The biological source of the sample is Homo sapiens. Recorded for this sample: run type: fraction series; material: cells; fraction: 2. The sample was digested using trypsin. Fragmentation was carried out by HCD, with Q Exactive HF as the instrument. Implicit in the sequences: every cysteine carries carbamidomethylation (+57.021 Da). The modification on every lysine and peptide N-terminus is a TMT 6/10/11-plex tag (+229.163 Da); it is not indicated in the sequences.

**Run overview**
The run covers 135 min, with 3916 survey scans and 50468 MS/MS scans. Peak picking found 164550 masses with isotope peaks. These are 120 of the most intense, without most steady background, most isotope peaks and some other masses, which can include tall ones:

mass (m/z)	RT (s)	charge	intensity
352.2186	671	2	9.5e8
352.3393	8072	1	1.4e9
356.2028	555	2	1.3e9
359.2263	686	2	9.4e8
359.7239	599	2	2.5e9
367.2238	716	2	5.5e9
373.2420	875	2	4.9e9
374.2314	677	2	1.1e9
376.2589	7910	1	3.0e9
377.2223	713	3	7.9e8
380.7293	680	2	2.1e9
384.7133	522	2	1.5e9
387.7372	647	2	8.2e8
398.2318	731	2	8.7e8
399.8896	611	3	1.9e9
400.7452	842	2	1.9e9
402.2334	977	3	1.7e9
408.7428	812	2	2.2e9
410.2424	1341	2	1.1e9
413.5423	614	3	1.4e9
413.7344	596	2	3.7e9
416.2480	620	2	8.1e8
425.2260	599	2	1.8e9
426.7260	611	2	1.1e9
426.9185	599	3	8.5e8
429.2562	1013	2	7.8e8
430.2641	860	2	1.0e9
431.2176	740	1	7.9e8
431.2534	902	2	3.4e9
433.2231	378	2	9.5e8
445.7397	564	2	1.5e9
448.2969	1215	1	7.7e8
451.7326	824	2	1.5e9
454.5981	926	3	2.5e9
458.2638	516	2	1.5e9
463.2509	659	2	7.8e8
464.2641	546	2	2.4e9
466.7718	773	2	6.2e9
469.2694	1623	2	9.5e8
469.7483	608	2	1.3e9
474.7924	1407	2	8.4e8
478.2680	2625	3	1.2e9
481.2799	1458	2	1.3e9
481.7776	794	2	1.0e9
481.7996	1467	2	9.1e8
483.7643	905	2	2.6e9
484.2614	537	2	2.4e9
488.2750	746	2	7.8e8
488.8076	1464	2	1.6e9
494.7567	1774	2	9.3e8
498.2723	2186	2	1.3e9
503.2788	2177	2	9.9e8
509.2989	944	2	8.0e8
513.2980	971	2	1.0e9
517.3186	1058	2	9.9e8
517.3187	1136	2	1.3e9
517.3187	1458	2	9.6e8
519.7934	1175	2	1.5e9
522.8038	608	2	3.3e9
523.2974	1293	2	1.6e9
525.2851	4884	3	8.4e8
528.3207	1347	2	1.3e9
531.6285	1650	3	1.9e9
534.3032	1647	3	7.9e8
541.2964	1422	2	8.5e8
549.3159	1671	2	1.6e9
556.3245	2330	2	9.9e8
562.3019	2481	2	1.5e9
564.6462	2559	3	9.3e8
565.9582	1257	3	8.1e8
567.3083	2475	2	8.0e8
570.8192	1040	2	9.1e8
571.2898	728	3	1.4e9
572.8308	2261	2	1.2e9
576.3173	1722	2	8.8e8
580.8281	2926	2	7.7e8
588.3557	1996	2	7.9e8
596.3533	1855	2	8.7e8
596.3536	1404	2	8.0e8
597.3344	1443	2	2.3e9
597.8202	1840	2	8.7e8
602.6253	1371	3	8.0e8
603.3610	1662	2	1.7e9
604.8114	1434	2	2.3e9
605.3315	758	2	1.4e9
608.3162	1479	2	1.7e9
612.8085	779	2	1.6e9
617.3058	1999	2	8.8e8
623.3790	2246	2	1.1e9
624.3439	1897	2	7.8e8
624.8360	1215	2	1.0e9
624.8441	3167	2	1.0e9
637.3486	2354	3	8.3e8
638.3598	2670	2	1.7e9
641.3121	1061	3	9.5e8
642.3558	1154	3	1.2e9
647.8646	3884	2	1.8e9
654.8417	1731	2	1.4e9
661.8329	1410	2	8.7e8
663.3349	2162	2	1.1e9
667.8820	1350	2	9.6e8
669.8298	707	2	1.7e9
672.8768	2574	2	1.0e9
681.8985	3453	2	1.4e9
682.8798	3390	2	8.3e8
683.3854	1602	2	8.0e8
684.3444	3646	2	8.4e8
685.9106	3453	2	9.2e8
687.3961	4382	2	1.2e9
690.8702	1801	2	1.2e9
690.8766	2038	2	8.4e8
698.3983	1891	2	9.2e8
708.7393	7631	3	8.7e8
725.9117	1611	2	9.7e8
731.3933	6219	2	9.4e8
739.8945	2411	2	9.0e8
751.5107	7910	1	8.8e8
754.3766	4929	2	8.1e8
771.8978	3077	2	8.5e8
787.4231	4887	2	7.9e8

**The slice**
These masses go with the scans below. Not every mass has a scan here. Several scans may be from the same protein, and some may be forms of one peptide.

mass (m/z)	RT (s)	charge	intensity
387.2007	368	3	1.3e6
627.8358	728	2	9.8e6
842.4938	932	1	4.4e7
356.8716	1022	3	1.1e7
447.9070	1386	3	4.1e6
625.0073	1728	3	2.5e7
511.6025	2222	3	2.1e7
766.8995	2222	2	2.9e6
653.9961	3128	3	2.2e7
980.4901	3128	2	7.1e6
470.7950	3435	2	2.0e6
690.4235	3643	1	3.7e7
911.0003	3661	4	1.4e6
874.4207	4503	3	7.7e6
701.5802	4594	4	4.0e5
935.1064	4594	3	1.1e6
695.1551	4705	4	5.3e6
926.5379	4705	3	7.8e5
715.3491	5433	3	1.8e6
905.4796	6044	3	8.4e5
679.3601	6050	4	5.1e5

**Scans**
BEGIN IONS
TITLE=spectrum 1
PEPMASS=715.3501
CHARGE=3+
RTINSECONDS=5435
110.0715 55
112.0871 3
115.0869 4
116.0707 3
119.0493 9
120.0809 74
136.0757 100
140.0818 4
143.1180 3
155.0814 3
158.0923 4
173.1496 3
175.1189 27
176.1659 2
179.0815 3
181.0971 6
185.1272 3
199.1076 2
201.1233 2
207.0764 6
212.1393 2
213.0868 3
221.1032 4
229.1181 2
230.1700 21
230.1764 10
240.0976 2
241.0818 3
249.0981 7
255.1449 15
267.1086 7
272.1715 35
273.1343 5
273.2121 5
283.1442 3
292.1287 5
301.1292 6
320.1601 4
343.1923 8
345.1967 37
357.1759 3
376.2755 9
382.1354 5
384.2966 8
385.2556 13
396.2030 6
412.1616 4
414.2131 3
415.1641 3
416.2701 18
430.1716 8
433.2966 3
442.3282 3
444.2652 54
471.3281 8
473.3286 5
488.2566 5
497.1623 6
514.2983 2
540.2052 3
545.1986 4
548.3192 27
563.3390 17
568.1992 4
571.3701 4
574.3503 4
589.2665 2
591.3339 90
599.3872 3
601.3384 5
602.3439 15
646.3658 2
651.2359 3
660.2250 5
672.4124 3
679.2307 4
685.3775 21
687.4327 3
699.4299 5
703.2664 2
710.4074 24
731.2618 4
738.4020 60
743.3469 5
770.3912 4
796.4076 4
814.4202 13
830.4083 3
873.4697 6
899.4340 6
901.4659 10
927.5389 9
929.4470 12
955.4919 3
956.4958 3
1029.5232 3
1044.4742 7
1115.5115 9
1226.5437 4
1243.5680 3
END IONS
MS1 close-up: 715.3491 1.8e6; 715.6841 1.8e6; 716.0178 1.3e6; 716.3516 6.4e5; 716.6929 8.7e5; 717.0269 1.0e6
Fragment annotation: 175.1189 is y1 +R; 272.1715 is y2 +P; 385.2556 is y3 +I; 548.3192 is y4 +Y; 685.3775 is y5 +H; 343.1923 is y5(2+); 814.4202 is y6 +E; 929.4470 is y7 +D; 1044.4742 is y8 +D; 1115.5115 is y9 +A; 1243.5680 is y10 +Q; 345.1967 is b1 +D; 444.2652 is b2 +V; 591.3339 is b3 +F; 738.4020 is b4 +F; 901.4659 is b5 +Y; 1029.5232 is b6 +Q; 158.0923 is y1-NH3; 255.1449 is y2-NH3; 796.4076 is y6-H2O; 1226.5437 is y10-NH3; 416.2701 is a2; 563.3390 is a3; 710.4074 is a4; 873.4697 is a5; 249.0981 is internal EH-H2O; 267.1086 is internal EH; 273.1343 is internal HY-CO; 292.1287 is internal YQ; 301.1292 is internal HY; 382.1354 is internal DEH; 412.1616 is internal EHY-H2O; 414.2131 is internal HYI; 430.1716 is internal EHY; 497.1623 is internal DDEH; 545.1986 is internal DEHY; 110.0715 is immonium H; 112.0871 is immonium R-NH3; 120.0809 is immonium F; 136.0757 is immonium Y; 230.1700 is tag ion
Peptide: DVFFYQADDEHYIPR (prob. 99%)
Source protein: Tubulin gamma-1 chain (TUBG1, P23258) (or a close relative)

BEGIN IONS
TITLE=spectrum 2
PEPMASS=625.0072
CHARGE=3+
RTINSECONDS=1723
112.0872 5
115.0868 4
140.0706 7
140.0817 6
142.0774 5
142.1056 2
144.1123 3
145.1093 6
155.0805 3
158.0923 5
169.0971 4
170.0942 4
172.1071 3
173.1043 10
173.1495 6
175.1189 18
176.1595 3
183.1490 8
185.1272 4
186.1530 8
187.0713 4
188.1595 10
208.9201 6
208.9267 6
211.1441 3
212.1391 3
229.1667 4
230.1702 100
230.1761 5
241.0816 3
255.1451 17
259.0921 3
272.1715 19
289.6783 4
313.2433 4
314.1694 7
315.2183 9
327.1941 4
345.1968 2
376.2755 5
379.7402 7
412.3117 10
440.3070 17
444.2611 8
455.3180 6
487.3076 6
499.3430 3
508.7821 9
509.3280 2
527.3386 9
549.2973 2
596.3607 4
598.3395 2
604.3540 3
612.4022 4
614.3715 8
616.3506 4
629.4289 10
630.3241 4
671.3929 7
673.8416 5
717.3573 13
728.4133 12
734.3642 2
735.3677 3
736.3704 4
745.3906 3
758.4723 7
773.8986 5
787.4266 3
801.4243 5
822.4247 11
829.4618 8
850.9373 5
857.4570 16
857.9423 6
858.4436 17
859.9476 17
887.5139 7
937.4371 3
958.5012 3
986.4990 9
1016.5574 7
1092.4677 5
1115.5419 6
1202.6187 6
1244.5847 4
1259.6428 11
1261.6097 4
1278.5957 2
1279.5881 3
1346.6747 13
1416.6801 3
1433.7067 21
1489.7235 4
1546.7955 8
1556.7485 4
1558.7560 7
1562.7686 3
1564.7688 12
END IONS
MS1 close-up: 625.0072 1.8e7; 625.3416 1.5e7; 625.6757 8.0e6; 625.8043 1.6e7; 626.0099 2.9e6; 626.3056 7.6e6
Fragment annotation: 175.1189 is y1 +R; 272.1715 is y2 +P; 629.4289 is y3 +K; 315.2183 is y3(2+); 758.4723 is y4 +E; 379.7402 is y4(2+); 887.5139 is y5 +E; 444.2611 is y5(2+); 1016.5574 is y6 +E; 508.7821 is y6(2+); 1202.6187 is y8 +GE; 1259.6428 is y9 +G; 630.3241 is y9(2+); 1346.6747 is y10 +S; 673.8416 is y10(2+); 1433.7067 is y11 +S; 717.3573 is y11(2+); 1546.7955 is y12 +L; 773.8986 is y12(2+); 440.3070 is b2 +PL; 527.3386 is b3 +S; 614.3715 is b4 +S; 671.3929 is b5 +G; 728.4133 is b6 +G; 857.4570 is b7 +E; 986.4990 is b8 +E; 1115.5419 is b9 +E; 1244.5847 is b10 +E; 801.4243 is b11(2+) +K; 158.0923 is y1-NH3; 255.1451 is y2-NH3; 612.4022 is y3-NH3; 1416.6801 is y11-NH3; 509.3280 is b3-H2O; 596.3607 is b4-H2O; 412.3117 is a2; 499.3430 is a3; 829.4618 is a7; 958.5012 is a8; 187.0713 is internal GE; 241.0816 is internal EE-H2O; 259.0921 is internal EE; 455.3180 is internal KP; 487.3076 is internal EK; 598.3395 is internal EEK-H2O; 616.3506 is internal EEK; 745.3906 is internal EEEK; 112.0872 is immonium R-NH3; 230.1702 is tag ion
Peptide: PLSSGGEEEEKPR (prob. 99%)
Source protein: Cell cycle and apoptosis regulator protein 2 (CCAR2, Q8N163)

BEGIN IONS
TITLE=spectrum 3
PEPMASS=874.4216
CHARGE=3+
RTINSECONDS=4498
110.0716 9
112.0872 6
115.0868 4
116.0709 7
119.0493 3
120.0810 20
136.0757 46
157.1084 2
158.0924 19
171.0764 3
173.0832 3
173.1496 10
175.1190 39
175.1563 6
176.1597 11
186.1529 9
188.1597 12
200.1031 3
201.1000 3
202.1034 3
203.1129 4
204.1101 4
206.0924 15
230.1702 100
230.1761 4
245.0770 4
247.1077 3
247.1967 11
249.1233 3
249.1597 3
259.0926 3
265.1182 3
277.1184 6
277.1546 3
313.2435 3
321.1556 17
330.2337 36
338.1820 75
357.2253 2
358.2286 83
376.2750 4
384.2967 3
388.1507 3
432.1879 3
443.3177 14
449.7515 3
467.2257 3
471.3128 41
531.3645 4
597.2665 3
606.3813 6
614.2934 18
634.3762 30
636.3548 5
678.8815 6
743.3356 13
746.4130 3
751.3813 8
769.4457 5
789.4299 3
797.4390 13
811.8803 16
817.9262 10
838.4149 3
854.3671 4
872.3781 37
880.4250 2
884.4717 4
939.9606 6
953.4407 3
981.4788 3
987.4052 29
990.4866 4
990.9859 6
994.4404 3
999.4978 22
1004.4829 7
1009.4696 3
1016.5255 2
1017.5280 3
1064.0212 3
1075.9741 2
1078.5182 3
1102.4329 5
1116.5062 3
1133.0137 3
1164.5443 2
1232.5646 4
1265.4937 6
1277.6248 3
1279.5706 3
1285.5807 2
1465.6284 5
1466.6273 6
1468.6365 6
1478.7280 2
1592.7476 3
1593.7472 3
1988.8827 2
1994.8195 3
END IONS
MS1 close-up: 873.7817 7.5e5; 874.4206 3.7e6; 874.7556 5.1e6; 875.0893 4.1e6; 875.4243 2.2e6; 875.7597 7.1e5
Fragment annotation: 175.1190 is y1 +R; 338.1820 is y2 +Y; 467.2257 is y3 +E; 614.2934 is y4 +F; 743.3356 is y5 +E; 872.3781 is y6 +E; 987.4052 is y7 +D; 1102.4329 is y8 +D; 1265.4937 is y9 +Y; 811.8803 is y10(2+) +K; 994.4404 is y13(2+) +YSD; 1075.9741 is y14(2+) +Y; 358.2286 is b1 +Q; 471.3128 is b2 +I; 634.3762 is b3 +Y; 797.4390 is b4 +Y; 884.4717 is b5 +S; 999.4978 is b6 +D; 678.8815 is b7(2+) +K; 817.9262 is b9(2+) +YD; 939.9606 is b11(2+) +DE; 1004.4829 is b12(2+) +E; 157.1084 is y1-H2O; 158.0924 is y1-NH3; 321.1556 is y2-NH3; 597.2665 is y4-NH3; 854.3671 is y6-H2O; 981.4788 is b6-H2O; 330.2337 is a1; 443.3177 is a2; 606.3813 is a3; 769.4457 is a4; 245.0770 is internal DE; 249.1233 is internal EF-CO; 249.1597 is internal IY-CO; 259.0926 is internal EE; 277.1184 is internal EF; 277.1546 is internal IY; 636.3548 is internal DKY; 751.3813 is internal DKYD; 112.0872 is immonium R-NH3; 120.0810 is immonium F; 136.0757 is immonium Y; 230.1702 is tag ion
Peptide: QIYYSDKYDDEEFEYR (prob. 99%)
Source protein: Cyclin-dependent kinases regulatory subunit 1 (CKS1B, P61024)

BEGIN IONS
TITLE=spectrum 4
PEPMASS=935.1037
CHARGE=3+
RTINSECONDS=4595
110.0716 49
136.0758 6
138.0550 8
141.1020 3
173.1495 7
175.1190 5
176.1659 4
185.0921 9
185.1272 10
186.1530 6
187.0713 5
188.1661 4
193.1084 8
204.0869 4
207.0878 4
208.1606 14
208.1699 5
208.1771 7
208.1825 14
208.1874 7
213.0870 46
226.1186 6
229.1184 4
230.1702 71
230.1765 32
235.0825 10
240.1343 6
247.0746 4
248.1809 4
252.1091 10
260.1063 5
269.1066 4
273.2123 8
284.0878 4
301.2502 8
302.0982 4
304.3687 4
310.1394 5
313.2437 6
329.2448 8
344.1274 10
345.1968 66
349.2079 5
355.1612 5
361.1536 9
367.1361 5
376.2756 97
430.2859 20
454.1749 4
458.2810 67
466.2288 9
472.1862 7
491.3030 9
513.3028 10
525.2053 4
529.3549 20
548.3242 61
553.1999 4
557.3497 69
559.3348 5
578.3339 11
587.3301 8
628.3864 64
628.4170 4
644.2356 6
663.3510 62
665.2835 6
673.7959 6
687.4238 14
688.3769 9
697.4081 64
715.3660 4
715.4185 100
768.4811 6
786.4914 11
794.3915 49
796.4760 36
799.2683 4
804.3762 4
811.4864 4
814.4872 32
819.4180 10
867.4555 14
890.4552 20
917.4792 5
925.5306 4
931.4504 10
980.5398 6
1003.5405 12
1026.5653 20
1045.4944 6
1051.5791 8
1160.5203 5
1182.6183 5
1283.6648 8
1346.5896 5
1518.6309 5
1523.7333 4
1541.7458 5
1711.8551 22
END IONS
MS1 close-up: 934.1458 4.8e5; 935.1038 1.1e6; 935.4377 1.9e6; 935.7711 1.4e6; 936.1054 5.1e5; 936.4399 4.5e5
Fragment annotation: 376.2756 is y1 +K; 491.3030 is y2 +D; 548.3242 is y3 +G; 663.3510 is y4 +D; 794.3915 is y5 +M; 931.4504 is y6 +H; 466.2288 is y6(2+); 1045.4944 is y7 +N; 1160.5203 is y8 +D; 1346.5896 is y10 +GE; 673.7959 is y10(2+); 1518.6309 is y12 +GD; 345.1968 is b1 +D; 458.2810 is b2 +L; 557.3497 is b3 +V; 628.3864 is b4 +A; 715.4185 is b5 +S; 814.4872 is b6 +V; 1026.5653 is b8 +PD; 665.2835 is y10-NH3(2+); 697.4081 is b5-H2O; 796.4760 is b6-H2O; 430.2859 is a2; 529.3549 is a3; 687.4238 is a5; 786.4914 is a6; 185.0921 is internal PD-CO; 187.0713 is internal GE; 213.0870 is internal PD; 247.0746 is internal DM; 252.1091 is internal NH; 260.1063 is internal MQ; 269.1066 is internal HM; 284.0878 is internal DGE-H2O; 302.0982 is internal DGE; 344.1274 is internal PDM; 367.1361 is internal DNH; 472.1862 is internal PDMQ; 644.2356 is internal PDMQGD; 110.0716 is immonium H; 230.1702 is tag ion
Peptide: DLVASVPDMQGDGEDNHMDGDK (prob. 99%)
Source protein: Dr1-associated corepressor (DRAP1, Q14919)

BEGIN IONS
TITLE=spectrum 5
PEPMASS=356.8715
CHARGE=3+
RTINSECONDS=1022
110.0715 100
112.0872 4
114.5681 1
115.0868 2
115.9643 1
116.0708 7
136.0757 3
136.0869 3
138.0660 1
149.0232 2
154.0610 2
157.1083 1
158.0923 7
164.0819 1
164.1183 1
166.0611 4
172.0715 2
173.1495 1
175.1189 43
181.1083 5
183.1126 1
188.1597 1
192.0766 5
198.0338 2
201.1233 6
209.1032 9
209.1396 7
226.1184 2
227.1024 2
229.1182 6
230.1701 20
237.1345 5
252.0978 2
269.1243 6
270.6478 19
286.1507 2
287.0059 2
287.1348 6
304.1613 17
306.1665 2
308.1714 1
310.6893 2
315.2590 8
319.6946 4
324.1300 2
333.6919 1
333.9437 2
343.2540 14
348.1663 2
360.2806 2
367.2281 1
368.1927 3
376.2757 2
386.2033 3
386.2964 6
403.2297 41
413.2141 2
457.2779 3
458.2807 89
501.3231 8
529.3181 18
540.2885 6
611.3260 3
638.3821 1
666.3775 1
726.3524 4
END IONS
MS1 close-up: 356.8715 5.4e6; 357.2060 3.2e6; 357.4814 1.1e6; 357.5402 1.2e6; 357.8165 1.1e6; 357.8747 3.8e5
Fragment annotation: 175.1189 is y1 +R; 304.1613 is y2 +E; 403.2297 is y3 +V; 540.2885 is y4 +H; 270.6478 is y4(2+); 611.3260 is y5 +A; 306.1665 is y5(2+); 726.3524 is y6 +D; 343.2540 is b1 +L; 458.2807 is b2 +D; 529.3181 is b3 +A; 666.3775 is b4 +H; 333.6919 is b4(2+); 157.1083 is y1-H2O; 158.0923 is y1-NH3; 286.1507 is y2-H2O; 287.1348 is y2-NH3; 386.2033 is y3-NH3; 315.2590 is a1; 501.3231 is a3; 638.3821 is a4; 181.1083 is internal AH-CO; 201.1233 is internal VE-CO; 209.1032 is internal AH; 209.1396 is internal HV-CO; 229.1182 is internal VE; 237.1345 is internal HV; 308.1714 is internal AHV; 324.1300 is internal DAH; 110.0715 is immonium H; 112.0872 is immonium R-NH3; 230.1701 is tag ion
Peptide: LDAHVER (prob. 99%)
Source protein: Peroxisomal ATPase PEX1 (PEX1, O43933)

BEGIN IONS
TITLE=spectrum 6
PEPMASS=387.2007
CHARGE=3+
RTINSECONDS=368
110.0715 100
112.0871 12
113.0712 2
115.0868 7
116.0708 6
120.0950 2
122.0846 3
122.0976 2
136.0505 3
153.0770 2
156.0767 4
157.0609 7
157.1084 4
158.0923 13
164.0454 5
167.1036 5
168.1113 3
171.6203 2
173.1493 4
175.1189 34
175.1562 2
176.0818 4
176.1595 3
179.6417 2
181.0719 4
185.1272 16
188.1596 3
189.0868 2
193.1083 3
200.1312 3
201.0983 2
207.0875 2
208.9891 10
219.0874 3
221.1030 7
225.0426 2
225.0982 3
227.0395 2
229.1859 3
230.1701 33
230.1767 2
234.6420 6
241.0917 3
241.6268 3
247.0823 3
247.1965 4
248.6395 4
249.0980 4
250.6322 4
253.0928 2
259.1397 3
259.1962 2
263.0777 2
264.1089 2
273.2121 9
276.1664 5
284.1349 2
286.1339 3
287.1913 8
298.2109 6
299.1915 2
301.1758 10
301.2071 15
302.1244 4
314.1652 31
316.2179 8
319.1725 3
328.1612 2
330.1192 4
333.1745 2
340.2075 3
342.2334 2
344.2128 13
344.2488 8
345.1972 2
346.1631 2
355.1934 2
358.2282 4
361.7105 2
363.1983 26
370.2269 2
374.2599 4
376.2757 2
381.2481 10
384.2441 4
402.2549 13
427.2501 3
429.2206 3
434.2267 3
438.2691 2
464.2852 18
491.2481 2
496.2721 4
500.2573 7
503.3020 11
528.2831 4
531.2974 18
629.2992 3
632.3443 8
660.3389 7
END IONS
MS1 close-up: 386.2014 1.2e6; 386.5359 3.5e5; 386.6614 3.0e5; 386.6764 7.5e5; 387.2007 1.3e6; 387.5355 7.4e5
Fragment annotation: 175.1189 is y1 +R; 276.1664 is y2 +T; 363.1983 is y3 +S; 500.2573 is y4 +H; 250.6322 is y4(2+); 629.2992 is y5 +E; 301.2071 is b1 +A; 402.2549 is b2 +T; 531.2974 is b3 +E; 660.3389 is b4 +E; 157.1084 is y1-H2O; 158.0923 is y1-NH3; 259.1397 is y2-NH3; 241.6268 is y4-H2O(2+); 384.2441 is b2-H2O; 273.2121 is a1; 374.2599 is a2; 503.3020 is a3; 632.3443 is a4; 189.0868 is internal ST; 207.0875 is internal HS-H2O; 225.0982 is internal HS; 110.0715 is immonium H; 112.0871 is immonium R-NH3; 230.1701 is tag ion
Peptide: ATEEHSTR (prob. 99%)
Source protein: Bcl-2-associated transcription factor 1 (BCLAF1, Q9NYF8)

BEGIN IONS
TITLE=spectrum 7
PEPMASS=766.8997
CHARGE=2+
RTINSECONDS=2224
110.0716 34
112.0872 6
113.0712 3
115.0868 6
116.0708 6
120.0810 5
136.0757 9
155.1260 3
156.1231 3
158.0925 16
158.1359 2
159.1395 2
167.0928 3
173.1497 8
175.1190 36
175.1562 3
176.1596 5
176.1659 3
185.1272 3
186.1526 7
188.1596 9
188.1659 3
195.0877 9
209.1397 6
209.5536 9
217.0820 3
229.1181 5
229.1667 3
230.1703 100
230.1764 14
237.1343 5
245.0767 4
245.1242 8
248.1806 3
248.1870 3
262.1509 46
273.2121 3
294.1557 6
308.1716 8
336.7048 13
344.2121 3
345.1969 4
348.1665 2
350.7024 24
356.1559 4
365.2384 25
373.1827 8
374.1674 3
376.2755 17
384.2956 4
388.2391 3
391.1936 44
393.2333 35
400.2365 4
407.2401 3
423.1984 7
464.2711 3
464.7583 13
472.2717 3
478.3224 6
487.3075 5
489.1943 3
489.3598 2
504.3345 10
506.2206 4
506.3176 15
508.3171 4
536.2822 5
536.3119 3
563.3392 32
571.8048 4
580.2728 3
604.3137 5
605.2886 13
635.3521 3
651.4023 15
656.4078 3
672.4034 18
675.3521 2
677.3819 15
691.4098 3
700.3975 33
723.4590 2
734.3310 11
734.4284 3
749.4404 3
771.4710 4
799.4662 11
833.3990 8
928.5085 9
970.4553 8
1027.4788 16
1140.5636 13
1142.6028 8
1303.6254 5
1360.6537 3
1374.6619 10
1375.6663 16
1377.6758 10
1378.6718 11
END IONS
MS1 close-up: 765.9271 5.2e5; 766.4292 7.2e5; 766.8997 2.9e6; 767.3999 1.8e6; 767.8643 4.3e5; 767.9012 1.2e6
Fragment annotation: 175.1190 is y1 +R; 262.1509 is y2 +S; 391.1936 is y3 +E; 506.2206 is y4 +D; 605.2886 is y5 +V; 734.3310 is y6 +E; 833.3990 is y7 +V; 970.4553 is y8 +H; 1027.4788 is y9 +G; 1140.5636 is y10 +L; 393.2333 is b1 +Y; 506.3176 is b2 +L; 563.3392 is b3 +G; 700.3975 is b4 +H; 799.4662 is b5 +V; 400.2365 is b5(2+); 928.5085 is b6 +E; 464.7583 is b6(2+); 1142.6028 is b8 +VD; 571.8048 is b8(2+); 158.0925 is y1-NH3; 245.1242 is y2-NH3; 373.1827 is y3-H2O; 374.1674 is y3-NH3; 489.1943 is y4-NH3; 365.2384 is a1; 478.3224 is a2; 672.4034 is a4; 771.4710 is a5; 167.0928 is internal GH-CO; 195.0877 is internal GH; 209.1397 is internal HV-CO; 217.0820 is internal ES; 229.1181 is internal VE; 237.1343 is internal HV; 245.0767 is internal DE; 294.1557 is internal GHV; 308.1716 is internal LGH; 407.2401 is internal LGHV; 423.1984 is internal GHVE; 110.0716 is immonium H; 112.0872 is immonium R-NH3; 136.0757 is immonium Y; 230.1703 is tag ion
Peptide: YLGHVEVDESR (prob. 99%)
Source protein: Protein numb homolog (NUMB, P49757)

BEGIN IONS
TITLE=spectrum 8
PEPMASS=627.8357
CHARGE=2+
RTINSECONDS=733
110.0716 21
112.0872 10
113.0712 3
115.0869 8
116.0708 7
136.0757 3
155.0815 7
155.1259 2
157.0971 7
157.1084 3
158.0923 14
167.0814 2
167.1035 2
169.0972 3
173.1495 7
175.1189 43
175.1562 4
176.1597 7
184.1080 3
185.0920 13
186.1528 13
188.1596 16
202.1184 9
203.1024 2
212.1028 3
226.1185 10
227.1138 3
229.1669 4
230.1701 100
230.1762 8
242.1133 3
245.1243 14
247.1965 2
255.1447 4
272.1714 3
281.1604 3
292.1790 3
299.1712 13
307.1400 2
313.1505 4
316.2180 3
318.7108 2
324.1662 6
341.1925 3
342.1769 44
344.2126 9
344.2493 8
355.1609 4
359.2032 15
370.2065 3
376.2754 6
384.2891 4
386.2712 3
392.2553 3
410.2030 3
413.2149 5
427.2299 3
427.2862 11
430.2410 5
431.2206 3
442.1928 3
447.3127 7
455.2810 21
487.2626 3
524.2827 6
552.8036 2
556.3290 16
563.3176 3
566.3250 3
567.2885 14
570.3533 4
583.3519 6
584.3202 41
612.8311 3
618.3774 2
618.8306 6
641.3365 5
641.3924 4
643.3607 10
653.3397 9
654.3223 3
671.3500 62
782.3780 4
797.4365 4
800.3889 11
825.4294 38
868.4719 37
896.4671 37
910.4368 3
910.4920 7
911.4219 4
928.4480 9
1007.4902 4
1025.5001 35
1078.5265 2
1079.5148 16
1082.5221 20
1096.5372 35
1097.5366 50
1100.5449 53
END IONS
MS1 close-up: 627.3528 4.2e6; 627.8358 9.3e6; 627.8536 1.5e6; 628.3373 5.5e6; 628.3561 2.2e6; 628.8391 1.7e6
Fragment annotation: 175.1189 is y1 +R; 359.2032 is y3 +PS; 430.2410 is y4 +A; 487.2626 is y5 +G; 800.3889 is y8 +ESP; 928.4480 is y9 +Q; 455.2810 is b2 +PQ; 584.3202 is b3 +E; 671.3500 is b4 +S; 825.4294 is b6 +PG; 896.4671 is b7 +A; 157.1084 is y1-H2O; 158.0923 is y1-NH3; 245.1243 is y2-NH3; 341.1925 is y3-H2O; 342.1769 is y3-NH3; 413.2149 is y4-NH3; 782.3780 is y8-H2O; 910.4368 is y9-H2O; 911.4219 is y9-NH3; 653.3397 is b4-H2O; 654.3223 is b4-NH3; 427.2862 is a2; 556.3290 is a3; 643.3607 is a4; 797.4365 is a6; 868.4719 is a7; 618.8306 is p-H2O(2+); 226.1185 is internal PGA; 242.1133 is internal SPG; 313.1505 is internal SPGA; 410.2030 is internal PGAPS; 442.1928 is internal QESP; 112.0872 is immonium R-NH3; 230.1701 is tag ion
Peptide: PQESPGAPSR (prob. 99%)
Source protein: Protein FAM162A (FAM162A, Q96A26)

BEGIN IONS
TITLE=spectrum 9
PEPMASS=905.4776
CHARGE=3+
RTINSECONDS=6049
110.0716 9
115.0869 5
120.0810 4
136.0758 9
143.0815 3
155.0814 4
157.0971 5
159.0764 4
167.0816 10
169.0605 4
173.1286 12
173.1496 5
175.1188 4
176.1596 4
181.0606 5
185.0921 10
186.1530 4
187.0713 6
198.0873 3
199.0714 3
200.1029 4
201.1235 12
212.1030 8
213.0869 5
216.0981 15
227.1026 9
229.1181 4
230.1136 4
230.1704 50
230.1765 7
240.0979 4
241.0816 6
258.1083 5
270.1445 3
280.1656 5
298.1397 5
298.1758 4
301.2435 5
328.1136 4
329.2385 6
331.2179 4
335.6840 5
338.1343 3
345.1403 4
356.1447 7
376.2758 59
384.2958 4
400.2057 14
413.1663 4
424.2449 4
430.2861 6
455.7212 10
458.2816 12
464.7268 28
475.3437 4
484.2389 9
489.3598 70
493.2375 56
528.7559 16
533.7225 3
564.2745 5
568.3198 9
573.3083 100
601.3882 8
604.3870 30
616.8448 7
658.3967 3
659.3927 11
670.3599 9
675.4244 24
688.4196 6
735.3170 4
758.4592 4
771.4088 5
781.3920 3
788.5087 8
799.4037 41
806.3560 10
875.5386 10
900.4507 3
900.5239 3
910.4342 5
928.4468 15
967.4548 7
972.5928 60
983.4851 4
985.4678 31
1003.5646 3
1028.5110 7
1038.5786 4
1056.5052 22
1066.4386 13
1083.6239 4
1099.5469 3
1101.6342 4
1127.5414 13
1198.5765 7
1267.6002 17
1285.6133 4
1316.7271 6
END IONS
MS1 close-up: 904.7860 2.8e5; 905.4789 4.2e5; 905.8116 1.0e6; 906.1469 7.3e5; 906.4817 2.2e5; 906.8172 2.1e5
Fragment annotation: 376.2758 is y1 +K; 489.3598 is y2 +I; 604.3870 is y3 +D; 675.4244 is y4 +A; 788.5087 is y5 +L; 875.5386 is y6 +S; 972.5928 is y7 +P; 1101.6342 is y8 +E; 1316.7271 is y10 +SQ; 329.2385 is b1 +V; 458.2816 is b2 +E; 573.3083 is b3 +D; 670.3599 is b4 +P; 799.4037 is b5 +E; 928.4468 is b6 +E; 985.4678 is b7 +G; 1056.5052 is b8 +A; 1127.5414 is b9 +A; 1198.5765 is b10 +A; 1285.6133 is b11 +S; 658.3967 is y4-NH3; 1083.6239 is y8-H2O; 781.3920 is b5-H2O; 910.4342 is b6-H2O; 967.4548 is b7-H2O; 1267.6002 is b11-H2O; 301.2435 is a1; 430.2861 is a2; 771.4088 is a5; 900.4507 is a6; 1028.5110 is a8; 1099.5469 is a9; 115.0869 is internal AA-CO; 143.0815 is internal AA; 157.0971 is internal PS-CO; 159.0764 is internal AS; 167.0816 is internal PS-H2O; 169.0605 is internal EG-H2O; 173.1286 is internal SI-CO; 185.0921 is internal PS; 187.0713 is internal EG; 198.0873 is internal SQ-H2O; 200.1029 is internal GAA; 201.1235 is internal SI; 212.1030 is internal AAS-H2O; 213.0869 is internal DP; 216.0981 is internal SQ; 227.1026 is internal PE; 229.1181 is internal DI; 230.1136 is internal AAS; 240.0979 is internal QE-H2O; 258.1083 is internal QE; 280.1656 is internal PSL-H2O; 298.1758 is internal PSL; 338.1343 is internal PEE-H2O; 345.1403 is internal SQE; 356.1447 is internal PEE; 413.1663 is internal PEEG; 484.2389 is internal PSLAD; 230.1704 is tag ion
Peptide: VEDPEEGAAASISQEPSLADIK (prob. 99%)
Source protein: Isoform 2 of Solute carrier family 12 member 6 (SLC12A6, Q9UHW9-2) (or a close relative)

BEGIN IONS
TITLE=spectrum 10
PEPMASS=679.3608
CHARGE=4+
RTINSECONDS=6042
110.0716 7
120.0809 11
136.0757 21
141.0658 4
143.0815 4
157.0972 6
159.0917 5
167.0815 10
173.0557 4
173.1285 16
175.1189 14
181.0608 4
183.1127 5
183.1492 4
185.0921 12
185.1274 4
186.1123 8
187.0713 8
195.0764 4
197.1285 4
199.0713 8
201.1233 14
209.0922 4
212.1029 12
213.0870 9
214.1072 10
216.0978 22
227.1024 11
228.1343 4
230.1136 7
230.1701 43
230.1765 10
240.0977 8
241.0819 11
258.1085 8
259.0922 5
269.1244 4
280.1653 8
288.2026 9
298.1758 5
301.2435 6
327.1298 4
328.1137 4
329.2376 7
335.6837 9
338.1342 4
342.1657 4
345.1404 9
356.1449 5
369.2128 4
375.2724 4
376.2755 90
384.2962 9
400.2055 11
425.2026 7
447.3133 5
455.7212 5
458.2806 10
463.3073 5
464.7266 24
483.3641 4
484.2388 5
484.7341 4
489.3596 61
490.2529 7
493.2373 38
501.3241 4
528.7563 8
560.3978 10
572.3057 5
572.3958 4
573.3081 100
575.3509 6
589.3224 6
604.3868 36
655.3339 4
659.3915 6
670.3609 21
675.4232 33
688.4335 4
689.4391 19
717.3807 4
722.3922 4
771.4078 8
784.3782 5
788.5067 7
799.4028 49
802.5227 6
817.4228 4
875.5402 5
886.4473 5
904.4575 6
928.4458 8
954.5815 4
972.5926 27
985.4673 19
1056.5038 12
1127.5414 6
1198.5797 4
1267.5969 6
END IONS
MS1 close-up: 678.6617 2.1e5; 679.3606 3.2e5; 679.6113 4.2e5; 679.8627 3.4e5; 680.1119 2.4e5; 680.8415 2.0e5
The same neutral mass as scan 9, at another charge and at about the same time. Shared peaks include that scan's b10, y1, y2, y3, y4, y5, y6 and y7.
Fragment annotation: 376.2755 is y1 +K; 489.3596 is y2 +I; 604.3868 is y3 +D; 675.4232 is y4 +A; 788.5067 is y5 +L; 875.5402 is y6 +S; 972.5926 is y7 +P; 329.2376 is b1 +V; 458.2806 is b2 +E; 573.3081 is b3 +D; 670.3609 is b4 +P; 799.4028 is b5 +E; 928.4458 is b6 +E; 985.4673 is b7 +G; 1056.5038 is b8 +A; 1127.5414 is b9 +A; 1198.5797 is b10 +A; 954.5815 is y7-H2O; 1267.5969 is b11-H2O; 301.2435 is a1; 771.4078 is a5; 143.0815 is internal AA; 157.0972 is internal PS-CO; 167.0815 is internal PS-H2O; 173.1285 is internal SI-CO; 183.1127 is internal SI-H2O; 185.0921 is internal PS; 185.1274 is internal LA; 187.0713 is internal EG; 201.1233 is internal SI; 209.0922 is internal PE-H2O; 212.1029 is internal AAS-H2O; 213.0870 is internal DP; 216.0978 is internal SQ; 227.1024 is internal PE; 230.1136 is internal AAS; 240.0977 is internal QE-H2O; 241.0819 is internal EE-H2O; 258.1085 is internal QE; 259.0922 is internal EE; 280.1653 is internal PSL-H2O; 298.1758 is internal PSL; 327.1298 is internal SQE-H2O; 338.1342 is internal PEE-H2O; 345.1404 is internal SQE; 356.1449 is internal PEE; 369.2128 is internal PSLA; 484.2388 is internal PSLAD; 230.1701 is tag ion
Peptide: VEDPEEGAAASISQEPSLADIK (prob. 99%)
Source protein: Isoform 2 of Solute carrier family 12 member 6 (SLC12A6, Q9UHW9-2) (or a close relative)

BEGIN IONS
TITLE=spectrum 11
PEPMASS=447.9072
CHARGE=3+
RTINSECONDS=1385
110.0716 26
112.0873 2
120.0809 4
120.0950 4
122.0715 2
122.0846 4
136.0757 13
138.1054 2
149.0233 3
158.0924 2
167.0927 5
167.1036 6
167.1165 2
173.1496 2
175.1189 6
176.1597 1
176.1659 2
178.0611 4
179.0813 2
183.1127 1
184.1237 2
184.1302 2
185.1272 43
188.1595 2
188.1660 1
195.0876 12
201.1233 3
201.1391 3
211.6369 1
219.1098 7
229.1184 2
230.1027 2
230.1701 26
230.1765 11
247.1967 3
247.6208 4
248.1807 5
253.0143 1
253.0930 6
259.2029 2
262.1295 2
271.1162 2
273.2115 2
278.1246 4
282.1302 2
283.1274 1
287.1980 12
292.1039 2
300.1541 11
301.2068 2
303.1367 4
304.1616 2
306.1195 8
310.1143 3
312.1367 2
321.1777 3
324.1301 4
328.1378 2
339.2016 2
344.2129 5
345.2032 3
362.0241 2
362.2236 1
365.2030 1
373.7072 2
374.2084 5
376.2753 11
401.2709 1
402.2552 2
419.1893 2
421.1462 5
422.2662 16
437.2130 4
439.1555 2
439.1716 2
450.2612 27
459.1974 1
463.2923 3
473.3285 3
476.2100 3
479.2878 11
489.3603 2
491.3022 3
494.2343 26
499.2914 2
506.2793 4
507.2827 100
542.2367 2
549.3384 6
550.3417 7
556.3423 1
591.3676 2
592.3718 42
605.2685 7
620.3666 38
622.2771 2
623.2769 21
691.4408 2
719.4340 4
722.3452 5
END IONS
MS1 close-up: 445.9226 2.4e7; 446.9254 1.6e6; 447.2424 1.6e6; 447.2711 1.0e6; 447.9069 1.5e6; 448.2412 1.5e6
Fragment annotation: no ion series assigned
Peptide: unassigned

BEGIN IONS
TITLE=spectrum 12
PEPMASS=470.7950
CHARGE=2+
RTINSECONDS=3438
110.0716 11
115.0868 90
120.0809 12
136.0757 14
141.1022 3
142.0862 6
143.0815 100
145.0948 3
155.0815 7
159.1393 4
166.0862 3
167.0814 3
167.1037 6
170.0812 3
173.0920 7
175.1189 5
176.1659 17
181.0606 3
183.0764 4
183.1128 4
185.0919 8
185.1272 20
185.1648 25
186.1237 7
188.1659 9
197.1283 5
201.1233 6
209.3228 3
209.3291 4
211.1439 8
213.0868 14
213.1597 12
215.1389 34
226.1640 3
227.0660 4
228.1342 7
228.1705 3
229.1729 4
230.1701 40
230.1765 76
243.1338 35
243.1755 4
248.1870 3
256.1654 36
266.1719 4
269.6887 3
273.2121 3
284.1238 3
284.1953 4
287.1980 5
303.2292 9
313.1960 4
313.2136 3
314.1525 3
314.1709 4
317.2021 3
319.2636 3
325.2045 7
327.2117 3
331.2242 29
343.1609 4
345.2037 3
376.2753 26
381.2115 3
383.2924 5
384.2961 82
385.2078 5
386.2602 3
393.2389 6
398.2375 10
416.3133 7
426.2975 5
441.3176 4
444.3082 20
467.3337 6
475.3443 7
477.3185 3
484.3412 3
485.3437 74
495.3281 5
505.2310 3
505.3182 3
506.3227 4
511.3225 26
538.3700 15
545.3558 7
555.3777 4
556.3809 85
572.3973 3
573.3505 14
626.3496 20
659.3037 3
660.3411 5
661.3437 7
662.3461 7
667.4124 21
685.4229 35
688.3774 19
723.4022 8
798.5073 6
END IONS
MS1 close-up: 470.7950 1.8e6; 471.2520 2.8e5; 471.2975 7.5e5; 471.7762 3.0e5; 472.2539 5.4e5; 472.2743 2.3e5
Fragment annotation: no ion series assigned
Peptide: no peptide assigned

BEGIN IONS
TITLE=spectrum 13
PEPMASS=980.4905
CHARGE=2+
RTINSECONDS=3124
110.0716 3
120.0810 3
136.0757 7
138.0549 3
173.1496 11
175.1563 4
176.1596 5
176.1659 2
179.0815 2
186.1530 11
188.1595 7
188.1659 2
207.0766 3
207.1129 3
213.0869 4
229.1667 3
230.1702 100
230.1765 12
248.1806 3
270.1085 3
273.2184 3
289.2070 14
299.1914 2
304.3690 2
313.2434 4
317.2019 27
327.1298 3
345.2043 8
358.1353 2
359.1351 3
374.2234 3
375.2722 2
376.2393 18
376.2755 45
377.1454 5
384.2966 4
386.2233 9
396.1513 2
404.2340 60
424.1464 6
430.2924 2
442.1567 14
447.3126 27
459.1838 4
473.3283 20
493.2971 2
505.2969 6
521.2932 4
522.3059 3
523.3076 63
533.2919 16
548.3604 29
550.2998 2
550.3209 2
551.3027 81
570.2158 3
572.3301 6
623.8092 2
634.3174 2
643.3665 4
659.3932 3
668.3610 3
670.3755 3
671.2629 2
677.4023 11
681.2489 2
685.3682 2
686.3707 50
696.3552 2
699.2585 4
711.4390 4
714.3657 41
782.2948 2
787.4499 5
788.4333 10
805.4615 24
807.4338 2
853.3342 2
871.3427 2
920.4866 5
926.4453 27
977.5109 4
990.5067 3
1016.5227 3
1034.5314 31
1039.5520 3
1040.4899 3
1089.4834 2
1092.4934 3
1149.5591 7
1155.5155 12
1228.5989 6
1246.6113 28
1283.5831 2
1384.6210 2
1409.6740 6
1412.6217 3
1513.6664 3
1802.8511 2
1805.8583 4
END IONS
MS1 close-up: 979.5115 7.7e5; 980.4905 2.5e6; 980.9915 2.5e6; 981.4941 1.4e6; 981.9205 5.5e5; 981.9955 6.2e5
Fragment annotation: 376.2755 is y1 +K; 447.3126 is y2 +A; 548.3604 is y3 +T; 677.4023 is y4 +E; 805.4615 is y5 +Q; 920.4866 is y6 +D; 977.5109 is y7 +G; 1034.5314 is y8 +G; 1149.5591 is y9 +D; 1246.6113 is y10 +P; 623.8092 is y10(2+); 1409.6740 is y11 +Y; 317.2019 is b1 +S; 404.2340 is b2 +S; 551.3027 is b3 +F; 714.3657 is b4 +Y; 926.4453 is b6 +PD; 1040.4899 is b8 +GG; 1155.5155 is b9 +D; 1283.5831 is b10 +Q; 1412.6217 is b11 +E; 1513.6664 is b12 +T; 659.3932 is y4-H2O; 787.4499 is y5-H2O; 788.4333 is y5-NH3; 1016.5227 is y8-H2O; 1228.5989 is y10-H2O; 386.2233 is b2-H2O; 533.2919 is b3-H2O; 696.3552 is b4-H2O; 289.2070 is a1; 376.2393 is a2; 523.3076 is a3; 686.3707 is a4; 1384.6210 is a11; 213.0869 is internal PD; 270.1085 is internal PDG; 327.1298 is internal PDGG; 358.1353 is internal GGDQ; 442.1567 is internal PDGGD; 570.2158 is internal PDGGDQ; 120.0810 is immonium F; 136.0757 is immonium Y; 230.1702 is tag ion
Peptide: SSFYPDGGDQETAK (prob. 99%)
Source protein: Bcl-2-associated transcription factor 1 (BCLAF1, Q9NYF8)

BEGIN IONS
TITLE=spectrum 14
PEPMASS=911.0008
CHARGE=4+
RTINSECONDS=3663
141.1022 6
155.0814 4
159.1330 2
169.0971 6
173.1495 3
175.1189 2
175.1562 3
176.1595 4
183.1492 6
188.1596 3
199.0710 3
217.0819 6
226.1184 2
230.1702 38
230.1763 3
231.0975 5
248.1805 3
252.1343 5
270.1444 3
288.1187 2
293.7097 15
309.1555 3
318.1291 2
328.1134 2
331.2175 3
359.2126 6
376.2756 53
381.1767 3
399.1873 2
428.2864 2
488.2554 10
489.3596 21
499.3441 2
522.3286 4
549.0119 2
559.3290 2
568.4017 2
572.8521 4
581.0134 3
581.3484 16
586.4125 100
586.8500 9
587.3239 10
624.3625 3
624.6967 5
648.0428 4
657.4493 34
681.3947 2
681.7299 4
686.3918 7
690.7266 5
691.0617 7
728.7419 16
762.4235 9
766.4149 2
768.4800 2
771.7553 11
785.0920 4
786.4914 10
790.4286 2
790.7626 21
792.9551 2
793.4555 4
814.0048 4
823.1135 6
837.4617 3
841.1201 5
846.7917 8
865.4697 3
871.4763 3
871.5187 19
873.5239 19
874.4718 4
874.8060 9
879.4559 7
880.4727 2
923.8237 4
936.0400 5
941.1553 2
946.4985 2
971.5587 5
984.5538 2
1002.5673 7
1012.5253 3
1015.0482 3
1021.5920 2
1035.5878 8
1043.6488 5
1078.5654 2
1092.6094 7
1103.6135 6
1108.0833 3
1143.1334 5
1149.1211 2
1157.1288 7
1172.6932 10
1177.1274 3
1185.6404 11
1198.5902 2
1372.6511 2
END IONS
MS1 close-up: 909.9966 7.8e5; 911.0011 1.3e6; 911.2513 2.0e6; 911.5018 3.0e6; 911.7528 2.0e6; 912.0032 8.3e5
Fragment annotation: 376.2756 is y1 +K; 489.3596 is y2 +L; 586.4125 is y3 +P; 293.7097 is y3(2+); 657.4493 is y4 +A; 786.4914 is y5 +E; 873.5239 is y6 +S; 1002.5673 is y7 +E; 1103.6135 is y8 +T; 359.2126 is b1 +E; 488.2554 is b2 +E; 587.3239 is b3 +V; 686.3918 is b4 +V; 1043.6488 is b5 +K; 522.3286 is b5(2+); 1172.6932 is b6 +E; 586.8500 is b6(2+); 814.0048 is b8(2+) +PK; 871.5187 is b9(2+) +D; 581.3484 is b9(3+); 936.0400 is b10(2+) +E; 624.3625 is b10(3+); 971.5587 is b11(2+) +A; 648.0428 is b11(3+); 1035.5878 is b12(2+) +Q; 690.7266 is b12(3+); 1092.6094 is b13(2+) +N; 728.7419 is b13(3+); 1157.1288 is b14(2+) +E; 771.7553 is b14(3+); 1185.6404 is b15(2+) +G; 790.7626 is b15(3+); 823.1135 is b16(3+) +P; 846.7917 is b17(3+) +A; 880.4727 is b18(3+) +T; 568.4017 is y3-H2O; 768.4800 is y5-H2O; 984.5538 is y7-H2O; 1177.1274 is b15-NH3(2+); 331.2175 is a1; 559.3290 is a3; 141.1022 is internal PA-CO; 155.0814 is internal GP; 169.0971 is internal PA; 199.0710 is internal ES-H2O; 217.0819 is internal ES; 226.1184 is internal GPA; 231.0975 is internal TE; 252.1343 is internal PAT-H2O; 270.1444 is internal PAT; 288.1187 is internal SEA; 318.1291 is internal TES; 399.1873 is internal PATE; 230.1702 is tag ion; 624.6967 is b10(3+) M+1; 691.0617 is b12(3+) M+1
Peptide: EEVVKEPKDEAQNEGPATESEAPLK (prob. 99%)
Source protein: Cell cycle and apoptosis regulator protein 2 (CCAR2, Q8N163)

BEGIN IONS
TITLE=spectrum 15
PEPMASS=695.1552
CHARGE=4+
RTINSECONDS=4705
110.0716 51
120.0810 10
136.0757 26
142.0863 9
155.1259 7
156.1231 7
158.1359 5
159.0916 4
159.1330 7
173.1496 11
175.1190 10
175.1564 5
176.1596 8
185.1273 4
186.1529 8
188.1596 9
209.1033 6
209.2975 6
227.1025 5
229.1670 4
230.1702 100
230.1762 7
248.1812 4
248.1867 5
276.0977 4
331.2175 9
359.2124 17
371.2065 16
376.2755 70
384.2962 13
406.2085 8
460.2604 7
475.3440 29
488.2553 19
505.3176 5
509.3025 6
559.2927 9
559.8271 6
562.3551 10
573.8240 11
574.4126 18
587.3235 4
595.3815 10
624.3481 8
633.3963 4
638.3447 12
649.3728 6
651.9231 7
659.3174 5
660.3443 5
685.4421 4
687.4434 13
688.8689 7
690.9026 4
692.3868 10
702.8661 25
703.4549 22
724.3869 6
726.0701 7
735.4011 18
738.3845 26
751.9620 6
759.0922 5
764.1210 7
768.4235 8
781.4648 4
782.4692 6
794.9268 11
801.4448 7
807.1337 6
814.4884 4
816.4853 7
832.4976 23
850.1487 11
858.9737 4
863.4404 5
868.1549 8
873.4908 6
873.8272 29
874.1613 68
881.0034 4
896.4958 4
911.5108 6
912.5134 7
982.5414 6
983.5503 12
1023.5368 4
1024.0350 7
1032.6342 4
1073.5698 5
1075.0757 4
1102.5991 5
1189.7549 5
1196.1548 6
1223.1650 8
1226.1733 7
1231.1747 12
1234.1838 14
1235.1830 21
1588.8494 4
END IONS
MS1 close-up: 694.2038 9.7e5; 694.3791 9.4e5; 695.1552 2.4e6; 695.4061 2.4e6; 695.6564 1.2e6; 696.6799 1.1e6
Fragment annotation: 376.2755 is y1 +K; 475.3440 is y2 +V; 574.4126 is y3 +V; 703.4549 is y4 +E; 832.4976 is y5 +E; 1189.7549 is y6 +K; 595.3815 is y6(2+); 651.9231 is y7(2+) +I; 687.4434 is y8(2+) +A; 751.9620 is y9(2+) +E; 816.4853 is y10(2+) +E; 881.0034 is y11(2+) +E; 764.1210 is y14(3+) +ATK; 807.1337 is y15(3+) +E; 359.2124 is b1 +E; 488.2553 is b2 +E; 559.2927 is b3 +A; 660.3443 is b4 +T; 509.3025 is b5(2+) +K; 573.8240 is b6(2+) +E; 638.3447 is b7(2+) +E; 702.8661 is b8(2+) +E; 738.3845 is b9(2+) +A; 1588.8494 is b10 +I; 794.9268 is b10(2+); 649.3728 is b11(3+) +K; 692.3868 is b12(3+) +E; 1102.5991 is b13(2+) +E; 735.4011 is b13(3+); 768.4235 is b14(3+) +V; 801.4448 is b15(3+) +V; 685.4421 is y4-H2O; 814.4884 is y5-H2O; 331.2175 is a1; 460.2604 is a2; 690.9026 is p-NH3(4+); 230.1702 is tag ion
Peptide: EEATKEEEAIKEEVVK (prob. 99%)
Source protein: Cell cycle and apoptosis regulator protein 2 (CCAR2, Q8N163)

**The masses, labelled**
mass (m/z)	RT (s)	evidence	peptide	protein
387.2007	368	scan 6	ATEEHSTR	BCLAF1
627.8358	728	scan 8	PQESPGAPSR	FAM162A
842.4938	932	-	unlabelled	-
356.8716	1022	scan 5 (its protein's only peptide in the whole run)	LDAHVER	PEX1 (rests on one peptide)
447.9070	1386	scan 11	unlabelled	-
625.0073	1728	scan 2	PLSSGGEEEEKPR	CCAR2
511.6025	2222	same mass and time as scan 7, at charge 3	YLGHVEVDESR	NUMB
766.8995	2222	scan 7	YLGHVEVDESR	NUMB
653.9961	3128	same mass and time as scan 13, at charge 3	SSFYPDGGDQETAK	BCLAF1
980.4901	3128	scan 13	SSFYPDGGDQETAK	BCLAF1
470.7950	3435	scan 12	unlabelled	-
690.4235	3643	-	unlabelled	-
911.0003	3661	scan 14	EEVVKEPKDEAQNEGPATESEAPLK	CCAR2
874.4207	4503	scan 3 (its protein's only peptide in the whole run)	QIYYSDKYDDEEFEYR	CKS1B (rests on one peptide)
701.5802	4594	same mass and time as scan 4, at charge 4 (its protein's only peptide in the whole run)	DLVASVPDMQGDGEDNHMDGDK	DRAP1 (rests on one peptide)
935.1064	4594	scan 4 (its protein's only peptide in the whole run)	DLVASVPDMQGDGEDNHMDGDK	DRAP1 (rests on one peptide)
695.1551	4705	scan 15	EEATKEEEAIKEEVVK	CCAR2
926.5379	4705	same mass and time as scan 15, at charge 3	EEATKEEEAIKEEVVK	CCAR2
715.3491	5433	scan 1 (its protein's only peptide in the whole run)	DVFFYQADDEHYIPR	TUBG1 (or a close relative) (rests on one peptide)
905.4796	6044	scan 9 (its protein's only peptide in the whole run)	VEDPEEGAAASISQEPSLADIK	SLC12A6 (or a close relative) (rests on one peptide)
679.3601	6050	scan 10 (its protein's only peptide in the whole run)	VEDPEEGAAASISQEPSLADIK	SLC12A6 (or a close relative) (rests on one peptide)

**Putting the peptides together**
- Scans 2, 14 and 15: 3 peptides of Cell cycle and apoptosis regulator protein 2 (CCAR2, Q8N163). These scans cover residues 581-616 and 624-636 of its 923 residues.
- Scans 6 and 13: 2 peptides of Bcl-2-associated transcription factor 1 (BCLAF1, Q9NYF8). These scans cover residues 319-332 and 638-645 of its 920 residues.